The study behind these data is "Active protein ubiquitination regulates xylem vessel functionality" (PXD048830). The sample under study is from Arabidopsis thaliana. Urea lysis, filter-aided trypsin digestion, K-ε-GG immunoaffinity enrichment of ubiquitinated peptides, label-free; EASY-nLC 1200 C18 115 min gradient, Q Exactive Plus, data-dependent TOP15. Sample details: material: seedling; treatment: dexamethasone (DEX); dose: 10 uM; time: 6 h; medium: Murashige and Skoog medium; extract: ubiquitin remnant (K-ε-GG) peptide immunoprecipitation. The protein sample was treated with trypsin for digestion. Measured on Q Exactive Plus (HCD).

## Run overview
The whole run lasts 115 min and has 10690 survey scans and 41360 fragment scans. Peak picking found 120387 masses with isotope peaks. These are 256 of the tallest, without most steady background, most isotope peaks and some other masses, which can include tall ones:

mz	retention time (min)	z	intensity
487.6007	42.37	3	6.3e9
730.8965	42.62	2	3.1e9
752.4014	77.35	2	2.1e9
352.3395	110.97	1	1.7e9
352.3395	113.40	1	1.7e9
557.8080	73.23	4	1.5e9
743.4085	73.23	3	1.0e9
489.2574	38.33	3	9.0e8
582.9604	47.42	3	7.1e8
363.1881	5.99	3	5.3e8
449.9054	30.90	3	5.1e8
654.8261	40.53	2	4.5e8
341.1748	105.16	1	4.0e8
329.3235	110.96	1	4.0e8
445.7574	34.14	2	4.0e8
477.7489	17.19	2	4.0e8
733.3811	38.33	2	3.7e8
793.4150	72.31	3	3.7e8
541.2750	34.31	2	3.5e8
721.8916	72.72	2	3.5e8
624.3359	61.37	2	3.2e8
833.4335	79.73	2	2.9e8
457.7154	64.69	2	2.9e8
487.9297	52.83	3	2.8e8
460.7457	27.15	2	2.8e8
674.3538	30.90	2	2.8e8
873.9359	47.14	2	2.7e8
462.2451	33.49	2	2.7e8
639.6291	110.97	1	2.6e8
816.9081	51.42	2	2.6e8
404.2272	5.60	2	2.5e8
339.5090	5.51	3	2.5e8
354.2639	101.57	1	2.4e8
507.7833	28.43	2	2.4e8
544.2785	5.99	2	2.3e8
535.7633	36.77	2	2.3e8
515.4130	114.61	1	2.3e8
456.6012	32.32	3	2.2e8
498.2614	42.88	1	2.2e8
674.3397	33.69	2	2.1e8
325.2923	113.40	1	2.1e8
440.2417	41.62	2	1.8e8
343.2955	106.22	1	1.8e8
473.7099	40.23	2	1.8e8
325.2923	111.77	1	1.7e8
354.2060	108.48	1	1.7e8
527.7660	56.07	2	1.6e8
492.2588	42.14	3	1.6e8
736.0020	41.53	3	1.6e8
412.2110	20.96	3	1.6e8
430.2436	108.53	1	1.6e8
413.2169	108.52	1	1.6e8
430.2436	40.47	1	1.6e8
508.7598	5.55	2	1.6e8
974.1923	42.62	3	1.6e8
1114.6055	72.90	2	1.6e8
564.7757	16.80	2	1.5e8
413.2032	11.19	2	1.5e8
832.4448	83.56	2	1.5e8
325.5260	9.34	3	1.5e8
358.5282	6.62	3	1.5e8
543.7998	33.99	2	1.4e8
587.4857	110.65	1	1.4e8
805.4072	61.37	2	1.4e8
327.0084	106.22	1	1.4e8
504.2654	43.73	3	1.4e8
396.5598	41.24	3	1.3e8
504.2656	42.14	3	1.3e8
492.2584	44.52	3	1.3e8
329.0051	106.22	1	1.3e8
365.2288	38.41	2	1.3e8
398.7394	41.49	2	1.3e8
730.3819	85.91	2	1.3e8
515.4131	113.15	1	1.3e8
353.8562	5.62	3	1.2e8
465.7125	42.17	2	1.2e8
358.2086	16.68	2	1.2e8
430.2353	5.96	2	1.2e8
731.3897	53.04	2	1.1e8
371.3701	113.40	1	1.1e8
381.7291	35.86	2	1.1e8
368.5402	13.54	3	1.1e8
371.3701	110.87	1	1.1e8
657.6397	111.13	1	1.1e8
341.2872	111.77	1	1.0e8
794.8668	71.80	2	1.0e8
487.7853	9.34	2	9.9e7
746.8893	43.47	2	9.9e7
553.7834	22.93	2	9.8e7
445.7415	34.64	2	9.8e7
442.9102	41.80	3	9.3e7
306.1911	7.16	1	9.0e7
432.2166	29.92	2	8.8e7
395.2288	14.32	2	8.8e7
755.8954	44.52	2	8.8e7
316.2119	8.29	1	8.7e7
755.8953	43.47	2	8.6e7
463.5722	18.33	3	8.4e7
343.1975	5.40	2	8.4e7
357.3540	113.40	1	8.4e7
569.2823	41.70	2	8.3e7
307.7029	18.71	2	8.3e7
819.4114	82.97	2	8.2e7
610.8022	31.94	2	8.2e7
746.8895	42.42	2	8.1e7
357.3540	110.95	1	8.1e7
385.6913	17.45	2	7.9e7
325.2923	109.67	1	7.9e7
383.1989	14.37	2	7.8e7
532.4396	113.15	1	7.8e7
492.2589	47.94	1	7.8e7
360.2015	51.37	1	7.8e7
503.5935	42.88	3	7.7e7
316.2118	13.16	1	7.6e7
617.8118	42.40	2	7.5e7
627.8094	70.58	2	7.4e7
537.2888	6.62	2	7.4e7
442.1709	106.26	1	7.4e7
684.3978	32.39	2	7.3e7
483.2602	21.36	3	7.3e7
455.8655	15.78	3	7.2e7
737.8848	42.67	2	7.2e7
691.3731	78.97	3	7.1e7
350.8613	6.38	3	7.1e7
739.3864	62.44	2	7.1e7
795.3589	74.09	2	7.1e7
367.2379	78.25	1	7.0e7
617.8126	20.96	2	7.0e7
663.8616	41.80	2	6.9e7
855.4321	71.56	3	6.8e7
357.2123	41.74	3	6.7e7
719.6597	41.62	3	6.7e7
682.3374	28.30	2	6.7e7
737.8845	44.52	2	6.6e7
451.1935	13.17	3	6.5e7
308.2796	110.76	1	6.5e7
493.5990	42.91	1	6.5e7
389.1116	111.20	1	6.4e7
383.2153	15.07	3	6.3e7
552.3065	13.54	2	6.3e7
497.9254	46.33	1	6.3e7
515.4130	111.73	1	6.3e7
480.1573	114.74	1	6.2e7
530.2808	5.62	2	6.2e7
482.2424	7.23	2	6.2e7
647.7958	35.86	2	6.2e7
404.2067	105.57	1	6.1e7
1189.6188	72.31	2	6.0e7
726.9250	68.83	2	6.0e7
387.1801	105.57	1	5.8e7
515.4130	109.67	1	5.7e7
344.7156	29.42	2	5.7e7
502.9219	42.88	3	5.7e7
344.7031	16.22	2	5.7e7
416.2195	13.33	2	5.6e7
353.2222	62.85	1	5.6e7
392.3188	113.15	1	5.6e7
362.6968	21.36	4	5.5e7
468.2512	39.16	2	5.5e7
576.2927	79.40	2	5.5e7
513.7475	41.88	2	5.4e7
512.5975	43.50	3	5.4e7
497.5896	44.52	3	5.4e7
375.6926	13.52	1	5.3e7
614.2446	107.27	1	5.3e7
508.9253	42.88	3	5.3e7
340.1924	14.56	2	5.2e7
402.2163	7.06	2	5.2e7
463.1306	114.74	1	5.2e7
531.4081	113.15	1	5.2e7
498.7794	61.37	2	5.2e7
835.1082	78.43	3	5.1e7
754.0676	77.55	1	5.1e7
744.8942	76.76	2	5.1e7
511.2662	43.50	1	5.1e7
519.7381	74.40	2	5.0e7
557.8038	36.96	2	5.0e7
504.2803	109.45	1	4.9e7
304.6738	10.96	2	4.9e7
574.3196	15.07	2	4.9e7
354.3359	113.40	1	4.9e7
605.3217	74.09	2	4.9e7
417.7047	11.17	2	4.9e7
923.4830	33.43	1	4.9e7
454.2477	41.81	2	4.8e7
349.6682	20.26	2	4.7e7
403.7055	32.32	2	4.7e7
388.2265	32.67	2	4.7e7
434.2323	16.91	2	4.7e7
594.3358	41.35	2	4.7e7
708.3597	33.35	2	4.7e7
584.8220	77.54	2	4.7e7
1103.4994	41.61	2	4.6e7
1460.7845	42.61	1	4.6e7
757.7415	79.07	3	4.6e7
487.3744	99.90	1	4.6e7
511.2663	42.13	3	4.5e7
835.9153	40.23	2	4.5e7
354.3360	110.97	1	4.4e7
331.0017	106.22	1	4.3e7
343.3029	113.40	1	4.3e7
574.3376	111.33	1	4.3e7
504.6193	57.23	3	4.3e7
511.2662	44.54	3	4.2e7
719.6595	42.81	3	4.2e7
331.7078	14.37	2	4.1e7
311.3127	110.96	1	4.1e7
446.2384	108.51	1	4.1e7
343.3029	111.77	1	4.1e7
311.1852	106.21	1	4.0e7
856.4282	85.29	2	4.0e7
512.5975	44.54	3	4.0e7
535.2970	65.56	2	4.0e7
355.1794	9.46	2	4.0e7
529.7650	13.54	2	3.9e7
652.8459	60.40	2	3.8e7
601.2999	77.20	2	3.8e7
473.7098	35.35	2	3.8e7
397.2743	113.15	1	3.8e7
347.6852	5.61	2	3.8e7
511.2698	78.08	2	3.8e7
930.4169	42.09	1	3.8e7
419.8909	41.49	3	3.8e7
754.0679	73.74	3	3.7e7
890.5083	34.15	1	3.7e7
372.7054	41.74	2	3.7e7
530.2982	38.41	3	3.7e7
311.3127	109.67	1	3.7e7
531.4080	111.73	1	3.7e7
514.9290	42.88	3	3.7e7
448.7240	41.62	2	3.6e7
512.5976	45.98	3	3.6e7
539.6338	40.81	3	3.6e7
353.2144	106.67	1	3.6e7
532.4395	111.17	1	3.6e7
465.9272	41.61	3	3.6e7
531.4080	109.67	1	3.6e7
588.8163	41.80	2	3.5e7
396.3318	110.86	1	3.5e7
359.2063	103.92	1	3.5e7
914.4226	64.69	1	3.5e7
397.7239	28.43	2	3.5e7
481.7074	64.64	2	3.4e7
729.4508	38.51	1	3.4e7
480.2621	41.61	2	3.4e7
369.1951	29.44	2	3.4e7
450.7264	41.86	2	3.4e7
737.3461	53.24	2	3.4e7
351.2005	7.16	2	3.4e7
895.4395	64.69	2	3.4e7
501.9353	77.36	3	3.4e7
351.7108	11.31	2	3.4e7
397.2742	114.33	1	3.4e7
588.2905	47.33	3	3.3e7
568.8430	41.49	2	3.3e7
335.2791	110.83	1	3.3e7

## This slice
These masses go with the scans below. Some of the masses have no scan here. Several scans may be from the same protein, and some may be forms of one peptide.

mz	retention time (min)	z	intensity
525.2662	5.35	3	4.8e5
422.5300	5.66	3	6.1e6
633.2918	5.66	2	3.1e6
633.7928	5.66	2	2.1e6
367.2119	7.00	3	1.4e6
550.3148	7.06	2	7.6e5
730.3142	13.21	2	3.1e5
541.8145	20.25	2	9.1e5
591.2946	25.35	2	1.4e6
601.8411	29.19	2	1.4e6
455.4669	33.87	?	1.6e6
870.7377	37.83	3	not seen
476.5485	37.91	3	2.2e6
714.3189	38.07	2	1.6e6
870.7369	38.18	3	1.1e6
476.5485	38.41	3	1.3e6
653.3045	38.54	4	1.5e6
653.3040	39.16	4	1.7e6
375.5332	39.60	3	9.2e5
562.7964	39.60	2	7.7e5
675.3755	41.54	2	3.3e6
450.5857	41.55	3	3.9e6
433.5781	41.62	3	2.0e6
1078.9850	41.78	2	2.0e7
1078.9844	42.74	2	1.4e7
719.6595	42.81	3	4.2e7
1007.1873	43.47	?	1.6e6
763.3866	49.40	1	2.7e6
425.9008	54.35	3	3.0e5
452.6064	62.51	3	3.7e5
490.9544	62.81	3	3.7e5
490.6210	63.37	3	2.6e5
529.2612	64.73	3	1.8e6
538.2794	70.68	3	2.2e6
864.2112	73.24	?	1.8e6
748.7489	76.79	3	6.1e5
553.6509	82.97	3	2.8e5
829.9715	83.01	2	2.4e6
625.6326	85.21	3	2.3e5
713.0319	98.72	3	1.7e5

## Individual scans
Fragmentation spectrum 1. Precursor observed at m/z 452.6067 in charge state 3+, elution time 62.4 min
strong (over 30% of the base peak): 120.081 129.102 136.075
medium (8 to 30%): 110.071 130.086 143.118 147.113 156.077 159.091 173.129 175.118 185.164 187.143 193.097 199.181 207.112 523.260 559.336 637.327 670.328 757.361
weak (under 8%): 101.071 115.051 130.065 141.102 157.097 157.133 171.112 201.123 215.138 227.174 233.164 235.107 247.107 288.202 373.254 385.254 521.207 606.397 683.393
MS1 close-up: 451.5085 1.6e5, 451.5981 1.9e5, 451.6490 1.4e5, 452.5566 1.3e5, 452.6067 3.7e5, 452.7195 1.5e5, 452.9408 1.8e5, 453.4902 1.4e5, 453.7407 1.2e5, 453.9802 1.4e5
Ion assignments: 147.113 is y1; 637.327 is y5; 606.397 is b6; 129.102 is y1-18; 130.086 is y1-17; 101.071 is imm Q; 120.081 is imm F
Assignment: LKVPPALNQFTK (prob. 0.90)

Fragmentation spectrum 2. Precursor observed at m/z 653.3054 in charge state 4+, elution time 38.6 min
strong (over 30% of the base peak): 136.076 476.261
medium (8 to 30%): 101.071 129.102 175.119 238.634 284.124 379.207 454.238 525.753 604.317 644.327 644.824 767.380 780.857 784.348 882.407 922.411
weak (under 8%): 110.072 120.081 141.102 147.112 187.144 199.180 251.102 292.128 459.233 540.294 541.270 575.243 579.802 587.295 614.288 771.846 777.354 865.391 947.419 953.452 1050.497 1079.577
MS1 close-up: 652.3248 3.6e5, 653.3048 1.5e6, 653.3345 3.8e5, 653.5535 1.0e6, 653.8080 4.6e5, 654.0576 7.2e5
Ion assignments: 175.119 is y1; 379.207 is y3; 476.261 is y4; 238.634 is y4^2+; 604.317 is y5; 767.380 is y6; 882.407 is y7; 953.452 is y8; 1050.497 is y9; 525.753 is y9^2+; 454.238 is b4; 541.270 is b5; 784.348 is b8; 947.419 is b9; 780.857 is b15^2+; 922.411 is b18^2+; 459.233 is y4-17; 587.295 is y5-17; 771.846 is b15-18^2+; 284.124 is int(PAD); 292.128 is int(YQ); 575.243 is int(PADYQ); 101.071 is imm Q; 120.081 is imm F; 136.076 is imm Y
Assignment: GGPK(+114.04)SGGEYGDK(+114.04)AGAPADYQPGFR (prob. 0.75)

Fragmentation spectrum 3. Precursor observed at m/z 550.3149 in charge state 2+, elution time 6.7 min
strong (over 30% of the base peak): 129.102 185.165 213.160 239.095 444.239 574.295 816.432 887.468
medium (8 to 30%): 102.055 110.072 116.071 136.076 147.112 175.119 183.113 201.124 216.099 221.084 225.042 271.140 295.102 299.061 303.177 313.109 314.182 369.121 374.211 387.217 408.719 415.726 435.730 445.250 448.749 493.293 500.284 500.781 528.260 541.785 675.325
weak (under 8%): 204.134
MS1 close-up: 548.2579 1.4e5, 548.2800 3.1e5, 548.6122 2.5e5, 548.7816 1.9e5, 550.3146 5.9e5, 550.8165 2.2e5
Ion assignments: 175.119 is y1; 303.177 is y2; 374.211 is y3; 445.250 is y4; 574.295 is y5; 816.432 is y6; 408.719 is y6^2+; 887.468 is y7; 444.239 is y7^2+; 500.781 is y8^2+; 213.160 is b2; 435.730 is y7-17^2+; 185.165 is a2; 271.140 is int(AAQ); 314.182 is int(AK(+114.04)); 102.055 is imm E
Assignment: VIAK(+114.04)EAAQR (prob. 0.99)

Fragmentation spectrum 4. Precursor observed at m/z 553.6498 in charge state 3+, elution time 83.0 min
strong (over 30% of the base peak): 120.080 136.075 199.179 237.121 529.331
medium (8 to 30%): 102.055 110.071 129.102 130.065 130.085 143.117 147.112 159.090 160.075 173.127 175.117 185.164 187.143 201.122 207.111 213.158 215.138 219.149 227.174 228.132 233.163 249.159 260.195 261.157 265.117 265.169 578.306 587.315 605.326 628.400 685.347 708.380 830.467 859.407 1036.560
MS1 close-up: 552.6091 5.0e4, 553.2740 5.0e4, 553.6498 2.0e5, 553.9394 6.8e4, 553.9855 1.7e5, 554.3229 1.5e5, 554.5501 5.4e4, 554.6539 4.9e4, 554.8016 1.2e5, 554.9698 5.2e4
Ion assignments: 147.112 is y1; 260.195 is y2; 529.331 is y5; 265.169 is y5^2+; 628.400 is y6; 265.117 is b2; 605.326 is b5; 129.102 is y1-18; 130.085 is y1-17; 587.315 is b5-18; 685.347 is b6-17; 237.121 is a2; 102.055 is imm E; 136.075 is imm Y
Assignment: TYLNLPSEIVPATLK (prob. 0.90)

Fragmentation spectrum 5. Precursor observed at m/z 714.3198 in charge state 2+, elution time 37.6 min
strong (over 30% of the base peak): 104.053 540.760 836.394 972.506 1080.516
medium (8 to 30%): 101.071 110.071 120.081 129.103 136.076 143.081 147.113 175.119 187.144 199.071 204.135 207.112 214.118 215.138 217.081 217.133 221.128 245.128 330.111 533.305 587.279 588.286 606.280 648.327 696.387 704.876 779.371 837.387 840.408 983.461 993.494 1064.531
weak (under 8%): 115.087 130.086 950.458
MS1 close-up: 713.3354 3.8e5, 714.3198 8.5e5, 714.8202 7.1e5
Ion assignments: 147.113 is y1; 533.305 is y4; 648.327 is y5; 779.371 is y6; 836.394 is y7; 983.461 is y8; 1080.516 is y9; 540.760 is y9^2+; 606.280 is y10^2+; 217.081 is b2; 129.103 is y1-18; 130.086 is y1-17; 199.071 is b2-18; 330.111 is b3-18; 217.133 is int(PF-28); 245.128 is int(PF); 104.053 is imm M; 120.081 is imm F
Assignment: ESMPFGMDSGK(+114.04)K (prob. 0.99)

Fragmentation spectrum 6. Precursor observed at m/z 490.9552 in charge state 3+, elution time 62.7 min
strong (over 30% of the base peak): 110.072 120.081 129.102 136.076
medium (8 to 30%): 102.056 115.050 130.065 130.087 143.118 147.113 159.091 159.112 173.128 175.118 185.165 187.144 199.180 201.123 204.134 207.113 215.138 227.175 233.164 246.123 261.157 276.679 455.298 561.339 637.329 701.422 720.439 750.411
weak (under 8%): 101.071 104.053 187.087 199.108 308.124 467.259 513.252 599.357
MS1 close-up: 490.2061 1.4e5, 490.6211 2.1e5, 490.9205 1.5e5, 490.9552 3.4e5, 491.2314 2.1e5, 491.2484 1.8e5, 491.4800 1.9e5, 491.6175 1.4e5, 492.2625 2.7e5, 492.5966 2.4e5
Ion assignments: 147.113 is y1; 637.329 is y5; 750.411 is y6; 455.298 is b3; 276.679 is b4^2+; 720.439 is b6; 129.102 is y1-18; 130.087 is y1-17; 101.071 is imm Q; 120.081 is imm F
Assignment: LK(+114.04)VPPALNQFTK isolated at M+1 (prob. 0.80)

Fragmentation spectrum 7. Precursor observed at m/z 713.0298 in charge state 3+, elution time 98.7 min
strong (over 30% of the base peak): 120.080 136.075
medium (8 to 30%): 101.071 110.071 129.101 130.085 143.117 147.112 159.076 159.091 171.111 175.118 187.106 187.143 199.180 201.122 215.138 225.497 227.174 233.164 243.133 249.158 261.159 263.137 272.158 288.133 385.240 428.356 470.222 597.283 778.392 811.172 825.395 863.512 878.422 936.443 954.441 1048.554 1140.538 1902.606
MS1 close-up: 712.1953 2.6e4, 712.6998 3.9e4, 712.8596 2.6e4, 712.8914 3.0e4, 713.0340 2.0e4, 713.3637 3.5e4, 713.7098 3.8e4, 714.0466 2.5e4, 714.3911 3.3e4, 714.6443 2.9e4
Ion assignments: 147.112 is y1; 597.283 is y5; 825.395 is y7; 954.441 is y8; 1140.538 is y10; 159.076 is b2; 272.158 is b3; 385.240 is b4; 129.101 is y1-18; 130.085 is y1-17; 187.106 is int(SV); 199.180 is int(LL-28); 201.122 is int(LS); 227.174 is int(LL); 120.080 is imm F; 136.075 is imm Y
Assignment: SALLYLAYTSVEDLSESFK isolated at M+1 (prob. 0.90)

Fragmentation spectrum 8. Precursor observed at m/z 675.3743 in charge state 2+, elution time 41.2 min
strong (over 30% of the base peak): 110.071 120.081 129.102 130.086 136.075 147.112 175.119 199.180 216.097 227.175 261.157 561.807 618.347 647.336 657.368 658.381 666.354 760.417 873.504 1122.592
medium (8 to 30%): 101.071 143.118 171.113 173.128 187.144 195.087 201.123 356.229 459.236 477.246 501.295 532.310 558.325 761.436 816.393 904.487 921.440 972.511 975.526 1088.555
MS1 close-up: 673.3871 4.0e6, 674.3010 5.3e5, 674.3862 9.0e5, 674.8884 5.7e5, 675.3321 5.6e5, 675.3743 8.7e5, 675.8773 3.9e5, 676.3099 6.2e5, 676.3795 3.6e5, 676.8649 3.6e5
Ion assignments: 147.112 is y1; 261.157 is y2; 532.310 is y5; 647.336 is y6; 760.417 is y7; 873.504 is y8; 558.325 is y9^2+; 477.246 is b3; 129.102 is y1-18; 130.086 is y1-17; 356.229 is y3-18; 459.236 is b3-18; 120.081 is imm F
Assignment: FSK(+114.04)ILDASLNK (prob. 0.99)

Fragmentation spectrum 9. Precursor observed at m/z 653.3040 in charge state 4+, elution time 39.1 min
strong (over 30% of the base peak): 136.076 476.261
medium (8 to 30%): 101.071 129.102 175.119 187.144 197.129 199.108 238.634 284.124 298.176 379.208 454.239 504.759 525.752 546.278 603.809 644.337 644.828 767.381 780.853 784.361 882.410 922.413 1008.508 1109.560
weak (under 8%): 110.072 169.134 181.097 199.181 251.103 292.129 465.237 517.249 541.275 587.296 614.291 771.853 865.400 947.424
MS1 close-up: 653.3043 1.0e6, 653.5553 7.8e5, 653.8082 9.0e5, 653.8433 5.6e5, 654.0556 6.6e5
Ion assignments: 175.119 is y1; 379.208 is y3; 476.261 is y4; 238.634 is y4^2+; 767.381 is y6; 882.410 is y7; 525.752 is y9^2+; 454.239 is b4; 541.275 is b5; 784.361 is b8; 947.424 is b9; 780.853 is b15^2+; 922.413 is b18^2+; 587.296 is y5-17; 771.853 is b15-18^2+; 284.124 is int(PAD); 292.129 is int(YQ); 101.071 is imm Q; 136.076 is imm Y
Assignment: GGPK(+114.04)SGGEYGDK(+114.04)AGAPADYQPGFR (prob. 0.30)

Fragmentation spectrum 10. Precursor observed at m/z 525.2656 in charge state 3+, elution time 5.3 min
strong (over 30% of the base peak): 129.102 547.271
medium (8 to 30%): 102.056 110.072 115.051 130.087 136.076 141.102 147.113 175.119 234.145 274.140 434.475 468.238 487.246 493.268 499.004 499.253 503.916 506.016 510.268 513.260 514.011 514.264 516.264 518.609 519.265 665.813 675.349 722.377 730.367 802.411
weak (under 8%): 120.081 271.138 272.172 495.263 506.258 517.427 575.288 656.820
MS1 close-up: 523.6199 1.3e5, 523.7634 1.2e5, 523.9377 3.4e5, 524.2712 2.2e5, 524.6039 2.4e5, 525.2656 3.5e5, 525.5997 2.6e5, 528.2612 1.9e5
Ion assignments: 147.113 is y1; 234.145 is y2; 547.271 is y5; 274.140 is y5^2+; 514.264 is b9^2+; 129.102 is y1-18; 130.087 is y1-17; 510.268 is b5-18; 519.265 is precursor-18^3+; 271.138 is int(AQA); 102.056 is imm E
Assignment: KAQAEAEGK(+114.04)PSESK (prob. 0.55)

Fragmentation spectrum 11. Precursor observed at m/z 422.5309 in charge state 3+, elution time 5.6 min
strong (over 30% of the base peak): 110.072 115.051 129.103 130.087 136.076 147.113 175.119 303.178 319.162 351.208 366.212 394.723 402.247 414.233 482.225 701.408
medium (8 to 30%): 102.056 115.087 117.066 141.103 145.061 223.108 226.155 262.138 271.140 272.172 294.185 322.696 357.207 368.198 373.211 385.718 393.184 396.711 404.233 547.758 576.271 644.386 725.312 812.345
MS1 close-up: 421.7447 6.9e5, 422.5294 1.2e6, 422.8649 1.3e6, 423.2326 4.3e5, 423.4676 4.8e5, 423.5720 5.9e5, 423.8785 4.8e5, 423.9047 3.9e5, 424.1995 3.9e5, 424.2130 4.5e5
Ion assignments: 147.113 is y1; 262.138 is y2; 319.162 is y3; 482.225 is y4; 725.312 is y7; 812.345 is y8; 576.271 is y10^2+; 115.051 is b2; 271.140 is b5^2+; 129.103 is y1-18; 130.087 is y1-17; 102.056 is imm E; 136.076 is imm Y
Assignment: GGPK(+114.04)SGGEYGDK (prob. 0.99)

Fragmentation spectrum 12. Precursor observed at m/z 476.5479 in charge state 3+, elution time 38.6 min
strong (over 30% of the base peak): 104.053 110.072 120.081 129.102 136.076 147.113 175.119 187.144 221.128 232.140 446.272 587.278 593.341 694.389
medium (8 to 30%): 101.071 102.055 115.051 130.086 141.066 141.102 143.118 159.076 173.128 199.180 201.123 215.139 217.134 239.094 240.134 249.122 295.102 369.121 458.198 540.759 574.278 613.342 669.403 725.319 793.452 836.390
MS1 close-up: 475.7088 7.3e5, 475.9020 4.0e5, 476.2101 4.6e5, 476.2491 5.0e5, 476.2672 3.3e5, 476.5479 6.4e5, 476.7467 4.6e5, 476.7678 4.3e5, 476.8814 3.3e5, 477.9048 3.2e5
Same neutral mass as scan 5, at another charge. Shared peaks include that scan's y1, y7 and y9^2+.
Ion assignments: 147.113 is y1; 446.272 is y3; 836.390 is y7; 540.759 is y9^2+; 129.102 is y1-18; 130.086 is y1-17; 102.055 is a1; 104.053 is imm M; 120.081 is imm F
Assignment: ESMPFGMDSGK(+114.04)K (prob. 0.90)

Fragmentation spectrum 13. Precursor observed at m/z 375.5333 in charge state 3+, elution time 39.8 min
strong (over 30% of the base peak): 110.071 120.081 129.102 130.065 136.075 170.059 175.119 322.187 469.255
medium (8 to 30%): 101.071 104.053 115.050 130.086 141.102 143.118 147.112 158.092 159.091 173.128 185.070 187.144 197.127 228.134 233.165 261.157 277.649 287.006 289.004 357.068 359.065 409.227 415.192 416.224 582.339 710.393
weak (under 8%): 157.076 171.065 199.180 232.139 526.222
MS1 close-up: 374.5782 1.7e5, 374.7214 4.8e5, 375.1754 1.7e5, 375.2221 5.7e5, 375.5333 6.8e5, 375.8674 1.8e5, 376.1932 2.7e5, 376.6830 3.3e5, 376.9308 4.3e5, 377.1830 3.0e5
Ion assignments: 175.119 is y1; 322.187 is y2; 469.255 is y3; 582.339 is y4; 710.393 is y5; 415.192 is b3; 158.092 is y1-17; 526.222 is b4-17; 101.071 is imm Q; 120.081 is imm F
Assignment: DGK(+114.04)QIFFR (prob. 0.90)

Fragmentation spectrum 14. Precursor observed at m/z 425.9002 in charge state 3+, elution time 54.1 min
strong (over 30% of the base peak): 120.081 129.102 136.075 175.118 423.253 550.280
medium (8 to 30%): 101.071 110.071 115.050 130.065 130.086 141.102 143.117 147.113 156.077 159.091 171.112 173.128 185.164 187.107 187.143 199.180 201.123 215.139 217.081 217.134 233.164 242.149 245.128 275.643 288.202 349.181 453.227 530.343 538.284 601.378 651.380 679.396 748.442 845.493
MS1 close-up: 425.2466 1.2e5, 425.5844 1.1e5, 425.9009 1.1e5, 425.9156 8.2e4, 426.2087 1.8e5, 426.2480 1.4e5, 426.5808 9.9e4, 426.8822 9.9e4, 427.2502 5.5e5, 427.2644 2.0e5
Ion assignments: 175.118 is y1; 453.227 is y3; 550.280 is y4; 275.643 is y4^2+; 242.149 is b2; 101.071 is imm Q; 120.081 is imm F
Assignment: LQEK(+114.04)LPFMR (prob. 0.60)

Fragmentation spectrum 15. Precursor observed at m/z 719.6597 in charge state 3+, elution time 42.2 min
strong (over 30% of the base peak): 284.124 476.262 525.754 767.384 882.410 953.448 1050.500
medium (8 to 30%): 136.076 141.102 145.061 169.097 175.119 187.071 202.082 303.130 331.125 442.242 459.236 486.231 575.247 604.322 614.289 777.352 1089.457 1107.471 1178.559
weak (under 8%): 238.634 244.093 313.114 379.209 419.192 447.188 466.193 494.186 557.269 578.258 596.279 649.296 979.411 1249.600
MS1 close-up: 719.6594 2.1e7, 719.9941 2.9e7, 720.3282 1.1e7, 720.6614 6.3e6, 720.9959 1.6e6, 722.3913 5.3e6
Ion assignments: 175.119 is y1; 379.209 is y3; 476.262 is y4; 238.634 is y4^2+; 604.322 is y5; 767.384 is y6; 882.410 is y7; 953.448 is y8; 1050.500 is y9; 525.754 is y9^2+; 1178.559 is y11; 1249.600 is y12; 145.061 is b2; 202.082 is b3; 331.125 is b4; 494.186 is b5; 979.411 is b9; 1107.471 is b11; 459.236 is y4-17; 313.114 is b4-18; 1089.457 is b11-18; 303.130 is a4; 466.193 is a5; 141.102 is int(AP-28); 169.097 is int(AP); 187.071 is int(GE); 244.093 is int(GGE); 284.124 is int(PAD); 442.242 is int(K(+114.04)AGA); 447.188 is int(PADY); 486.231 is int(GDK(+114.04)A); 575.247 is int(PADYQ); 578.258 is int(YGDK(+114.04)); 136.076 is imm Y
Assignment: SGGEYGDK(+114.04)AGAPADYQPGFR (prob. 0.99)

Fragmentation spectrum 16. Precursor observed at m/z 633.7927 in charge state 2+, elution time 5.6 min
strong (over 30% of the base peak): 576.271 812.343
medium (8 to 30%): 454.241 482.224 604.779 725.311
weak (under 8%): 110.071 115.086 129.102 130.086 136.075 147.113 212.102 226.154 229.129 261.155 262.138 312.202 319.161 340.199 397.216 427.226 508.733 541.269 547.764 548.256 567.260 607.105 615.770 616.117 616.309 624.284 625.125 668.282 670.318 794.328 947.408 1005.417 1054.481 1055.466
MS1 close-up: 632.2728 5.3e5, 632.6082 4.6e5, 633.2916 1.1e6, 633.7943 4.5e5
Ion assignments: 147.113 is y1; 262.138 is y2; 319.161 is y3; 482.224 is y4; 668.282 is y6; 725.311 is y7; 812.343 is y8; 1054.481 is y9; 576.271 is y10^2+; 604.779 is y11^2+; 212.102 is b3; 454.241 is b4; 541.269 is b5; 947.408 is b9; 129.102 is y1-18; 130.086 is y1-17; 794.328 is y8-18; 567.260 is y10-18^2+; 624.284 is precursor-18^2+; 312.202 is int(PK(+114.04)-28); 340.199 is int(PK(+114.04)); 397.216 is int(GPK(+114.04)); 427.226 is int(PK(+114.04)S); 670.318 is int(PK(+114.04)SGGE); 136.075 is imm Y
Assignment: GGPK(+114.04)SGGEYGDK isolated at M+1 (prob. 0.99)

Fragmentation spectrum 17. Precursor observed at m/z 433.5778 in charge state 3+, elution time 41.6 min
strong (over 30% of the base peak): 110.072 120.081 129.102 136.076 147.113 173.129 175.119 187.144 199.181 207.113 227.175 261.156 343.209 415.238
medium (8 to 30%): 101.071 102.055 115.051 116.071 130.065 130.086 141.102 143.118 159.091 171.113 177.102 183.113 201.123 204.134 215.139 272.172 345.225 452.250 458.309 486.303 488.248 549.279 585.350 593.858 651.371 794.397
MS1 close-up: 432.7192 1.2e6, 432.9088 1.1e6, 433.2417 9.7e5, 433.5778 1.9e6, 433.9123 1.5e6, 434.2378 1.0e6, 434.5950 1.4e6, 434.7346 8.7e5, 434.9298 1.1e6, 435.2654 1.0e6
Ion assignments: 175.119 is y1; 343.209 is y3; 585.350 is y4; 415.238 is y6^2+; 452.250 is b4-18; 101.071 is a1; 102.055 is imm E; 120.081 is imm F
Assignment: QVEIPFK(+114.04)PAR (prob. 0.90)

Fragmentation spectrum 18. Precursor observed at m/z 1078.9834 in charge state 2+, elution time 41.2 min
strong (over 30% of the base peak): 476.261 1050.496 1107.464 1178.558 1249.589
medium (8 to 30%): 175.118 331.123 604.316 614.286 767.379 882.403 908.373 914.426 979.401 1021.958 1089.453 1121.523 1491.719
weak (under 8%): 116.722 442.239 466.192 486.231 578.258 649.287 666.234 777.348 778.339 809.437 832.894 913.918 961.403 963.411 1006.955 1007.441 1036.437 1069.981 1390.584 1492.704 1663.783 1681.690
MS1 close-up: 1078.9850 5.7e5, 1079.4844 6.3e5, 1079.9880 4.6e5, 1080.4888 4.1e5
The same neutral mass as scan 15, in a different charge state. The peaks in common include scan 15's y1, y4, y5, y6, y7, y9, y11 and y12.
Ion assignments: 175.118 is y1; 476.261 is y4; 604.316 is y5; 767.379 is y6; 882.403 is y7; 1050.496 is y9; 1121.523 is y10; 1178.558 is y11; 1249.589 is y12; 1491.719 is y13; 1663.783 is y15; 913.918 is y16^2+; 1006.955 is y18^2+; 331.123 is b4; 666.234 is b7; 908.373 is b8; 979.401 is b9; 1036.437 is b10; 1107.464 is b11; 1390.584 is b14; 1681.690 is b16; 961.403 is b9-18; 1089.453 is b11-18; 1069.981 is precursor-18^2+; 442.239 is int(K(+114.04)AGA); 486.231 is int(GDK(+114.04)A); 578.258 is int(YGDK(+114.04)); 914.426 is y16^2+ 13C
Assignment: SGGEYGDK(+114.04)AGAPADYQPGFR (prob. 0.99)

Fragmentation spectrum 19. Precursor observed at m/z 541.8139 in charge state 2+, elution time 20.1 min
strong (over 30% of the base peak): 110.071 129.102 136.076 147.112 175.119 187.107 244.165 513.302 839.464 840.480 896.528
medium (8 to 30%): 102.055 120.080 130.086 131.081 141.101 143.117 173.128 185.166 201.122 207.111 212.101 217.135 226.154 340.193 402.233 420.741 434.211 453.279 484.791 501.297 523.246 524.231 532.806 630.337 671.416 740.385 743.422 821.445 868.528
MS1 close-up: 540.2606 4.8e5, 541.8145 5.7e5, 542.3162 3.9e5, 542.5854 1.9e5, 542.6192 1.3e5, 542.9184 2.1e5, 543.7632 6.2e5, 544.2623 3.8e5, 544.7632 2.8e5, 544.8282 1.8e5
Ion assignments: 147.112 is y1; 244.165 is y2; 402.233 is y4; 501.297 is y5; 630.337 is y6; 743.422 is y7; 840.480 is y8; 420.741 is y8^2+; 340.193 is b2; 453.279 is b3; 839.464 is b7; 129.102 is y1-18; 130.086 is y1-17; 226.154 is y2-18; 821.445 is b7-18; 532.806 is precursor-18^2+; 102.055 is imm E
Assignment: K(+114.04)PIEVSAPK (prob. 0.99)

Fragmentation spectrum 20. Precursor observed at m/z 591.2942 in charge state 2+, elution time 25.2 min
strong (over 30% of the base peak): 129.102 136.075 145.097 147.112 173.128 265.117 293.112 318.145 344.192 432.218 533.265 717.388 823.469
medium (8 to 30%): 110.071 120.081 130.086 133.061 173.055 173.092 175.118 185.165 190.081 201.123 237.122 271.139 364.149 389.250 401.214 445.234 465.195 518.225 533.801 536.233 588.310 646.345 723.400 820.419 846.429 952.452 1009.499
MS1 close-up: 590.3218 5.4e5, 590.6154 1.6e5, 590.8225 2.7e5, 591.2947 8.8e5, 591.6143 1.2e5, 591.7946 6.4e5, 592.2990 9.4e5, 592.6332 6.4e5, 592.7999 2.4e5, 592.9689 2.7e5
Ion assignments: 133.061 is y1; 190.081 is y2; 432.218 is y3; 533.265 is y4; 646.345 is y5; 717.388 is y6; 846.429 is y7; 1009.499 is y8; 173.092 is b2; 465.195 is b4; 536.233 is b5; 173.055 is y2-17; 318.145 is b3-18; 518.225 is b5-18; 145.097 is a2; 237.122 is int(TY-28); 265.117 is int(TY); 293.112 is int(YE); 344.192 is int(TK(+114.04)); 364.149 is int(YEA); 401.214 is int(TK(+114.04)G); 136.075 is imm Y
Assignment: ATYEAITK(+114.04)GN (prob. 0.99)

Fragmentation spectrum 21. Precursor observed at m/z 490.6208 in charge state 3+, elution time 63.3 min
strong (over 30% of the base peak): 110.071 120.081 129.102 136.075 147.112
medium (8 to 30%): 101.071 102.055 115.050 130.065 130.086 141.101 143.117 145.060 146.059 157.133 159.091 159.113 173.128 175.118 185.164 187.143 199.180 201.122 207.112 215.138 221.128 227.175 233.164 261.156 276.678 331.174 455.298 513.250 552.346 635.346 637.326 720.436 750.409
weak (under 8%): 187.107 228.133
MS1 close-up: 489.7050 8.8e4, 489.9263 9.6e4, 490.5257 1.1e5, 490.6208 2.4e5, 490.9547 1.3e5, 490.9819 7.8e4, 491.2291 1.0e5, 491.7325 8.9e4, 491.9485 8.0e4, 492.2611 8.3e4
Compared with scan 1, the neutral mass is about 114.04 Da heavier. Recurring here: scan 1's y1 and y5. Shifted by that mass: scan 1's b6 to 720.436.
Ion assignments: 147.112 is y1; 637.326 is y5; 750.409 is y6; 455.298 is b3; 552.346 is b4; 276.678 is b4^2+; 720.436 is b6; 129.102 is y1-18; 130.086 is y1-17; 101.071 is imm Q; 120.081 is imm F
Assignment: LK(+114.04)VPPALNQFTK (prob. 0.90)

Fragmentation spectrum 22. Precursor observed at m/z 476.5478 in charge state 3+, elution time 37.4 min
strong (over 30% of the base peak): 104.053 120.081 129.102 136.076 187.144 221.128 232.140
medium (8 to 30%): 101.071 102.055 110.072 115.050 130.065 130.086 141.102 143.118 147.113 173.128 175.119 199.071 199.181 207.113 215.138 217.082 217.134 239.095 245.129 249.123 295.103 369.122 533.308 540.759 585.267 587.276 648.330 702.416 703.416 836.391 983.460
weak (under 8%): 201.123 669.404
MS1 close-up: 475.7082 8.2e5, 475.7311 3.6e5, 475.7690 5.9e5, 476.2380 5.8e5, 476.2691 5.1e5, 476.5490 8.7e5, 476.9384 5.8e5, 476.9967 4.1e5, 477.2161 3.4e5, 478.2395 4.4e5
The same precursor as scan 12. The peaks in common include scan 12's y1, y7 and y9^2+.
Ion assignments: 147.113 is y1; 533.308 is y4; 648.330 is y5; 836.391 is y7; 983.460 is y8; 540.759 is y9^2+; 217.082 is b2; 129.102 is y1-18; 130.086 is y1-17; 199.071 is b2-18; 102.055 is a1; 104.053 is imm M; 120.081 is imm F
Assignment: ESMPFGMDSGK(+114.04)K (prob. 0.99)

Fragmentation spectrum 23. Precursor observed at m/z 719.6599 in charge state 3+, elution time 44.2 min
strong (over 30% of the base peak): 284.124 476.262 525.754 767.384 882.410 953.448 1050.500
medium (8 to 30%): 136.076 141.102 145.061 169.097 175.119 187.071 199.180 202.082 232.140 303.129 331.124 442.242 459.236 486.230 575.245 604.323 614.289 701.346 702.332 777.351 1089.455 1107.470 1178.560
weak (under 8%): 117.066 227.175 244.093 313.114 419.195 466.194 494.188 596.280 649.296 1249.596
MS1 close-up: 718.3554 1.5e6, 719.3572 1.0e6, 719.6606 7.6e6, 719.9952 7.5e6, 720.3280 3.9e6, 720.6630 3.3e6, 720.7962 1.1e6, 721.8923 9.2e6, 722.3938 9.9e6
Same precursor as scan 15, but 2 min later. Shared peaks include that scan's y5, y6, y7, y8, y9, y9^2+, y11 and y12.
Ion assignments: 175.119 is y1; 476.262 is y4; 604.323 is y5; 767.384 is y6; 882.410 is y7; 953.448 is y8; 1050.500 is y9; 525.754 is y9^2+; 1178.560 is y11; 1249.596 is y12; 145.061 is b2; 202.082 is b3; 331.124 is b4; 494.188 is b5; 1107.470 is b11; 459.236 is y4-17; 313.114 is b4-18; 1089.455 is b11-18; 117.066 is a2; 303.129 is a4; 466.194 is a5; 141.102 is int(AP-28); 169.097 is int(AP); 187.071 is int(GE); 244.093 is int(GGE); 284.124 is int(PAD); 442.242 is int(K(+114.04)AGA); 486.230 is int(GDK(+114.04)A); 575.245 is int(PADYQ); 136.076 is imm Y
Assignment: SGGEYGDK(+114.04)AGAPADYQPGFR (prob. 0.99)

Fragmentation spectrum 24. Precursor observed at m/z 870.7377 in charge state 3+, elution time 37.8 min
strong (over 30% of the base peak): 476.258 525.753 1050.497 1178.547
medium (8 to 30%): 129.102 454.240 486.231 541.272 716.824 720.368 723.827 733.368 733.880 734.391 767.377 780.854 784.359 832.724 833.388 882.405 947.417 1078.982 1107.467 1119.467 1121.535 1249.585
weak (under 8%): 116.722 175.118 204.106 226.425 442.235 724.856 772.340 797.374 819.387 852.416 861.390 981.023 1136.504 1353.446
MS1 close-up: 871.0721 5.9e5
Ion assignments: 175.118 is y1; 476.258 is y4; 767.377 is y6; 882.405 is y7; 1050.497 is y9; 525.753 is y9^2+; 1121.535 is y10; 1178.547 is y11; 1249.585 is y12; 1078.982 is y20^2+; 832.724 is y22^3+; 454.240 is b4; 541.272 is b5; 784.359 is b8; 947.417 is b9; 1119.467 is b11; 716.824 is b13^2+; 780.854 is b15^2+; 772.340 is b15-17^2+; 1136.504 is b22-17^2+; 486.231 is int(GDK(+114.04)A)
Assignment: GGPK(+114.04)SGGEYGDK(+114.04)AGAPADYQPGFR (prob. 0.45)

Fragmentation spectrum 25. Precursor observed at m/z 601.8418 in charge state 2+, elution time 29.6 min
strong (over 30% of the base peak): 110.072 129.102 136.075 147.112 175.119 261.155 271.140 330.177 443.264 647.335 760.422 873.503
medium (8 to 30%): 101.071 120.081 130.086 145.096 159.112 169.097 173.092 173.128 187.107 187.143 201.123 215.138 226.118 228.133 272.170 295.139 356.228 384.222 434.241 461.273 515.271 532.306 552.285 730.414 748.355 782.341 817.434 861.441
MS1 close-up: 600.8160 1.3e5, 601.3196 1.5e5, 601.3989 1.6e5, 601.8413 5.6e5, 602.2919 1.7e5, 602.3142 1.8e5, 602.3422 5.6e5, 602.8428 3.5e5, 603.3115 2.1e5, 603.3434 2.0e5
Against scan 8, the neutral mass is about 147.06 Da lighter. Shared peaks include scan 8's y1, y2, y5, y6, y7 and y8. Moved by the same mass: scan 8's b3 to 330.177 (b2 here).
Ion assignments: 147.112 is y1; 261.155 is y2; 461.273 is y4; 532.306 is y5; 647.335 is y6; 760.422 is y7; 873.503 is y8; 330.177 is b2; 443.264 is b3; 129.102 is y1-18; 130.086 is y1-17; 356.228 is y3-18
Assignment: SK(+114.04)ILDASLNK (prob. 0.99)

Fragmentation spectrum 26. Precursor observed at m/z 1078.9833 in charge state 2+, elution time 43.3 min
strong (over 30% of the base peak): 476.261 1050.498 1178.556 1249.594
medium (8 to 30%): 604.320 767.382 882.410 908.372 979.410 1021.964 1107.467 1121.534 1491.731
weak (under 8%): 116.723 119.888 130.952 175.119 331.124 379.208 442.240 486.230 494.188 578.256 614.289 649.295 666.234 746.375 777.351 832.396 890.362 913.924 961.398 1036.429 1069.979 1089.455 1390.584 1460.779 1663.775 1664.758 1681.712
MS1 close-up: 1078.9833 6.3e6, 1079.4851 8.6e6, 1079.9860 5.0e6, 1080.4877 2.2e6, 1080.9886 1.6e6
The same precursor as scan 18, but 2 min later. Recurring here: scan 18's y7, y9, y10, y11, y12, y13, y15 and y16^2+.
Ion assignments: 175.119 is y1; 379.208 is y3; 476.261 is y4; 604.320 is y5; 767.382 is y6; 882.410 is y7; 1050.498 is y9; 1121.534 is y10; 1178.556 is y11; 1249.594 is y12; 1491.731 is y13; 746.375 is y13^2+; 1663.775 is y15; 832.396 is y15^2+; 913.924 is y16^2+; 331.124 is b4; 494.188 is b5; 666.234 is b7; 908.372 is b8; 979.410 is b9; 1036.429 is b10; 1107.467 is b11; 1390.584 is b14; 1681.712 is b16; 890.362 is b8-18; 961.398 is b9-18; 1089.455 is b11-18; 1069.979 is precursor-18^2+; 442.240 is int(K(+114.04)AGA); 486.230 is int(GDK(+114.04)A); 578.256 is int(YGDK(+114.04))
Assignment: SGGEYGDK(+114.04)AGAPADYQPGFR (prob. 0.99)

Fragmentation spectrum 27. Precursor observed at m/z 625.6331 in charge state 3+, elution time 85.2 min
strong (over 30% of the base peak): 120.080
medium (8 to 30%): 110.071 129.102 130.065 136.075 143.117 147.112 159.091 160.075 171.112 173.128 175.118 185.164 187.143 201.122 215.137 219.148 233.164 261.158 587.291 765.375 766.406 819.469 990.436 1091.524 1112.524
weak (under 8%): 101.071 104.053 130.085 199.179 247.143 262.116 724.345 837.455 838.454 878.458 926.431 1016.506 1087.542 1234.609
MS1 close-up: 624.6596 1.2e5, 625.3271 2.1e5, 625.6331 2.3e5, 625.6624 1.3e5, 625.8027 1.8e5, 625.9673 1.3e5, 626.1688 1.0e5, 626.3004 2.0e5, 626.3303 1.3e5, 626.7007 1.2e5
Ion assignments: 175.118 is y1; 587.291 is y4; 724.345 is y5; 926.431 is y7; 1112.524 is y8; 262.116 is b2; 104.053 is imm M; 110.071 is imm H; 120.080 is imm F; 159.091 is imm W
Assignment: FNTAVVMWAMHPWER (prob. 0.90)

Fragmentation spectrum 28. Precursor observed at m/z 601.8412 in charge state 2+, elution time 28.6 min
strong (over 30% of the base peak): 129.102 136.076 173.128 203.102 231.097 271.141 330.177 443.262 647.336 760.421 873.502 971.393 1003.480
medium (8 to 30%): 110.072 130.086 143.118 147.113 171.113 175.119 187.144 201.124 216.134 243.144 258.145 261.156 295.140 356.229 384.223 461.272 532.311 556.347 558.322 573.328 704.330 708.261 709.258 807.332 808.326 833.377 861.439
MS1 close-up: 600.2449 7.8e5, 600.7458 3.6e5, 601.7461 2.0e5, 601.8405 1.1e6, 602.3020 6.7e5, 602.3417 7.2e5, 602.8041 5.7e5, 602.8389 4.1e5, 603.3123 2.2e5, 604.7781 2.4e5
Same precursor as scan 25. Recurring here: that scan's b3, y1, y2, y4, y5, y6, y7 and y8.
Ion assignments: 147.113 is y1; 261.156 is y2; 461.272 is y4; 532.311 is y5; 647.336 is y6; 760.421 is y7; 873.502 is y8; 558.322 is y9^2+; 330.177 is b2; 443.262 is b3; 556.347 is b4; 129.102 is y1-18; 130.086 is y1-17; 243.144 is y2-18; 356.229 is y3-18; 258.145 is y5-17^2+
Assignment: SK(+114.04)ILDASLNK (prob. 0.99)

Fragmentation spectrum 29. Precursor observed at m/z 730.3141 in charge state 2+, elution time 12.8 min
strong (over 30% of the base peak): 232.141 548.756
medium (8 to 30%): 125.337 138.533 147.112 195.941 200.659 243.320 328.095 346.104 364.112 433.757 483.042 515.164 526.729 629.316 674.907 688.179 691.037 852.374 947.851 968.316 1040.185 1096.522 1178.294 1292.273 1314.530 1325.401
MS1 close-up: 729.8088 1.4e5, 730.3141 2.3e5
Ion assignments: 147.112 is y1; 852.374 is y7; 1096.522 is y9; 548.756 is y9^2+; 364.112 is b3; 346.104 is b3-18
Assignment: ESM(+15.99)PFGM(+15.99)DSGK(+114.04)K (prob. 0.85)

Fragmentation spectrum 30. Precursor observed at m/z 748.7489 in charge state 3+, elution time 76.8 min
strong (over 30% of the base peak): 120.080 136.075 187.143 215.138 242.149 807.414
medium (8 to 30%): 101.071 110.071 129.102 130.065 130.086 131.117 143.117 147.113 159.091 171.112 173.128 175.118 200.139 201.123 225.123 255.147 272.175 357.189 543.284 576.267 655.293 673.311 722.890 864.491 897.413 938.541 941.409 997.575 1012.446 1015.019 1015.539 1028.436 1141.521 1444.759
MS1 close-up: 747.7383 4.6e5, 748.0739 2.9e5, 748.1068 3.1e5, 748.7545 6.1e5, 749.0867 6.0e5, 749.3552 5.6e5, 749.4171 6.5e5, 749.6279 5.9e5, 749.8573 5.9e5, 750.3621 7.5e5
Ion assignments: 147.113 is y1; 1444.759 is y13; 722.890 is y13^2+; 864.491 is y16^2+; 242.149 is b2; 129.102 is y1-18; 130.086 is y1-17; 225.123 is b2-17; 101.071 is imm Q; 120.080 is imm F
Assignment: LQQFVAITGASEK(+114.04)NALQALK (prob. 0.50); alternatively LQQFVAITGASEKNALQALK(+114.04) (prob. 0.10); alternatively IQNELIELLANETKMMILK (prob. 0.05)

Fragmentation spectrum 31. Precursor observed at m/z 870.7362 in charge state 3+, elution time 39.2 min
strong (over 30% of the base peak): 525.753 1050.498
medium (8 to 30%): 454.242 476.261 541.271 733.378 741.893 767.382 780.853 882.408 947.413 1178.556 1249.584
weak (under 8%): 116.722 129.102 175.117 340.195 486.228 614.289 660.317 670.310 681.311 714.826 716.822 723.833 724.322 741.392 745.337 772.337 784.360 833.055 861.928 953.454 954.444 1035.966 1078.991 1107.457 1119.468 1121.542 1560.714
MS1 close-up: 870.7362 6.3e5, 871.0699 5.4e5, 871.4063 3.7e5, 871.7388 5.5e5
Ion assignments: nothing assigned
Assignment: no confident match

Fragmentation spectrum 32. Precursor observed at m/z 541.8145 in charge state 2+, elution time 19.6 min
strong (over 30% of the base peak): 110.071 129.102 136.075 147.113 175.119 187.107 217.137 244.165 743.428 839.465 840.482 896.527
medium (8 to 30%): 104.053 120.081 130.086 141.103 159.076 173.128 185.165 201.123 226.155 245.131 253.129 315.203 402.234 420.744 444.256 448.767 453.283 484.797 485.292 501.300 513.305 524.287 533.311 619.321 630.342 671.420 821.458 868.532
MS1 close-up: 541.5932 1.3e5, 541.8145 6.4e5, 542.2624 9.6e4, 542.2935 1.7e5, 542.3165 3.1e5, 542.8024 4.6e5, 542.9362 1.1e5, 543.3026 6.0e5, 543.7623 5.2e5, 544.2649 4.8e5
The same precursor as scan 19. The peaks in common include scan 19's y1, y2, y4, y5, y6, y7, y8 and y8^2+.
Ion assignments: 147.113 is y1; 244.165 is y2; 315.203 is y3; 402.234 is y4; 501.300 is y5; 630.342 is y6; 743.428 is y7; 840.482 is y8; 420.744 is y8^2+; 453.283 is b3; 839.465 is b7; 129.102 is y1-18; 130.086 is y1-17; 226.155 is y2-18; 821.458 is b7-18
Assignment: K(+114.04)PIEVSAPK (prob. 0.99)

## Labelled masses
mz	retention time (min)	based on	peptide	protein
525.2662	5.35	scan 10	KAQAEAEGK(+114.04)PSESK (uncertain)	RPL7AA, if the peptide is right
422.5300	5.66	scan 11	GGPK(+114.04)SGGEYGDK	RPS10B
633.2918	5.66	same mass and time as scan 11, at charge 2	GGPK(+114.04)SGGEYGDK	RPS10B
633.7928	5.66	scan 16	GGPK(+114.04)SGGEYGDK isolated at M+1	RPS10B
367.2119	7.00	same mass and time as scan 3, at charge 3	VIAK(+114.04)EAAQR	RPL7AA (or a close relative)
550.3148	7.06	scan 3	VIAK(+114.04)EAAQR	RPL7AA (or a close relative)
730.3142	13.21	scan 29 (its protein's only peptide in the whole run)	ESM(+15.99)PFGM(+15.99)DSGK(+114.04)K	JAL22 (rests on one peptide)
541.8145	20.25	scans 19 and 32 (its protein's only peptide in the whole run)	K(+114.04)PIEVSAPK	MOB1A (or a close relative) (rests on one peptide)
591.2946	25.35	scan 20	ATYEAITK(+114.04)GN	ACO1
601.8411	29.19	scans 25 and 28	SK(+114.04)ILDASLNK	ANN4
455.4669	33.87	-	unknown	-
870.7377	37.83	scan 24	GGPK(+114.04)SGGEYGDK(+114.04)AGAPADYQPGFR (only a guess)	RPS10B, if the peptide is right
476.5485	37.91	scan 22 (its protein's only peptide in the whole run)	ESMPFGMDSGK(+114.04)K	JAL22 (rests on one peptide)
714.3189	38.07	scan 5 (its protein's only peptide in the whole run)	ESMPFGMDSGK(+114.04)K	JAL22 (rests on one peptide)
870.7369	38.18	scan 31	unknown	-
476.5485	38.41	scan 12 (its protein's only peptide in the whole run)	ESMPFGMDSGK(+114.04)K	JAL22 (rests on one peptide)
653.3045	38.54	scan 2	GGPK(+114.04)SGGEYGDK(+114.04)AGAPADYQPGFR (uncertain)	RPS10B, if the peptide is right
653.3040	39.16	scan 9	GGPK(+114.04)SGGEYGDK(+114.04)AGAPADYQPGFR (only a guess)	RPS10B, if the peptide is right
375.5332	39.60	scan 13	DGK(+114.04)QIFFR	ACO1
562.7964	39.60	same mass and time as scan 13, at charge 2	DGK(+114.04)QIFFR	ACO1
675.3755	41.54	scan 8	FSK(+114.04)ILDASLNK	ANN4
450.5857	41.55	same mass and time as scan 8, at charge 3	FSK(+114.04)ILDASLNK	ANN4
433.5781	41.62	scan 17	QVEIPFK(+114.04)PAR	ACO1 (or a close relative)
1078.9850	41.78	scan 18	SGGEYGDK(+114.04)AGAPADYQPGFR	RPS10B
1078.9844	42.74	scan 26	SGGEYGDK(+114.04)AGAPADYQPGFR	RPS10B
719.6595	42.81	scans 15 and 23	SGGEYGDK(+114.04)AGAPADYQPGFR	RPS10B
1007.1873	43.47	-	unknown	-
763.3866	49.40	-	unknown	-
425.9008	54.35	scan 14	LQEK(+114.04)LPFMR (uncertain)	Defective in cullin neddylation protein (Q9LTV9), if the peptide is right
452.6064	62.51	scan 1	LKVPPALNQFTK	RPL7AA (or a close relative)
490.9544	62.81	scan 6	LK(+114.04)VPPALNQFTK isolated at M+1 (uncertain)	RPL7AA (or a close relative), if the peptide is right
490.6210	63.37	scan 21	LK(+114.04)VPPALNQFTK	RPL7AA (or a close relative)
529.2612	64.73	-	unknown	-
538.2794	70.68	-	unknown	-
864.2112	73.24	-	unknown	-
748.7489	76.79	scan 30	LQQFVAITGASEK(+114.04)NALQALK (uncertain)	Defective in cullin neddylation protein (Q9LTV9), if the peptide is right
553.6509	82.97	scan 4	TYLNLPSEIVPATLK	RPS10B
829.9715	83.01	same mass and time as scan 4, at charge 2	TYLNLPSEIVPATLK	RPS10B
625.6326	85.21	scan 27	FNTAVVMWAMHPWER	ANN4
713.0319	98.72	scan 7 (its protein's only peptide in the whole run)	SALLYLAYTSVEDLSESFK isolated at M+1	RPN9A (rests on one peptide)

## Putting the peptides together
- Scans 1, 3 and 21: 2 peptides of Large ribosomal subunit protein eL8z (RPL7AA, P49692). These scans cover residues 66-77 and 247-255 of its 257 residues. Each could also come from a close relative. Scans 6 and 10 may belong here too.
- Scans 4, 11, 15, 16, 18, 23 and 26: 3 peptides of Small ribosomal subunit protein eS10y (RPS10B, Q9FFS8). These scans cover residues 79-93 and 130-153 of its 180 residues. Scans 2, 9 and 24 may belong here too.
- Scans 8, 25, 27 and 28: 3 peptides of Annexin D4 (ANN4, Q9ZVJ6). These scans cover residues 76-90 and 246-256 of its 319 residues.
- Scans 13, 17 and 20: 3 peptides of Aconitate hydratase 1 (ACO1, Q42560). These scans cover residues 77-86, 584-591 and 615-624 of its 898 residues. 1 of the peptides could also come from a close relative.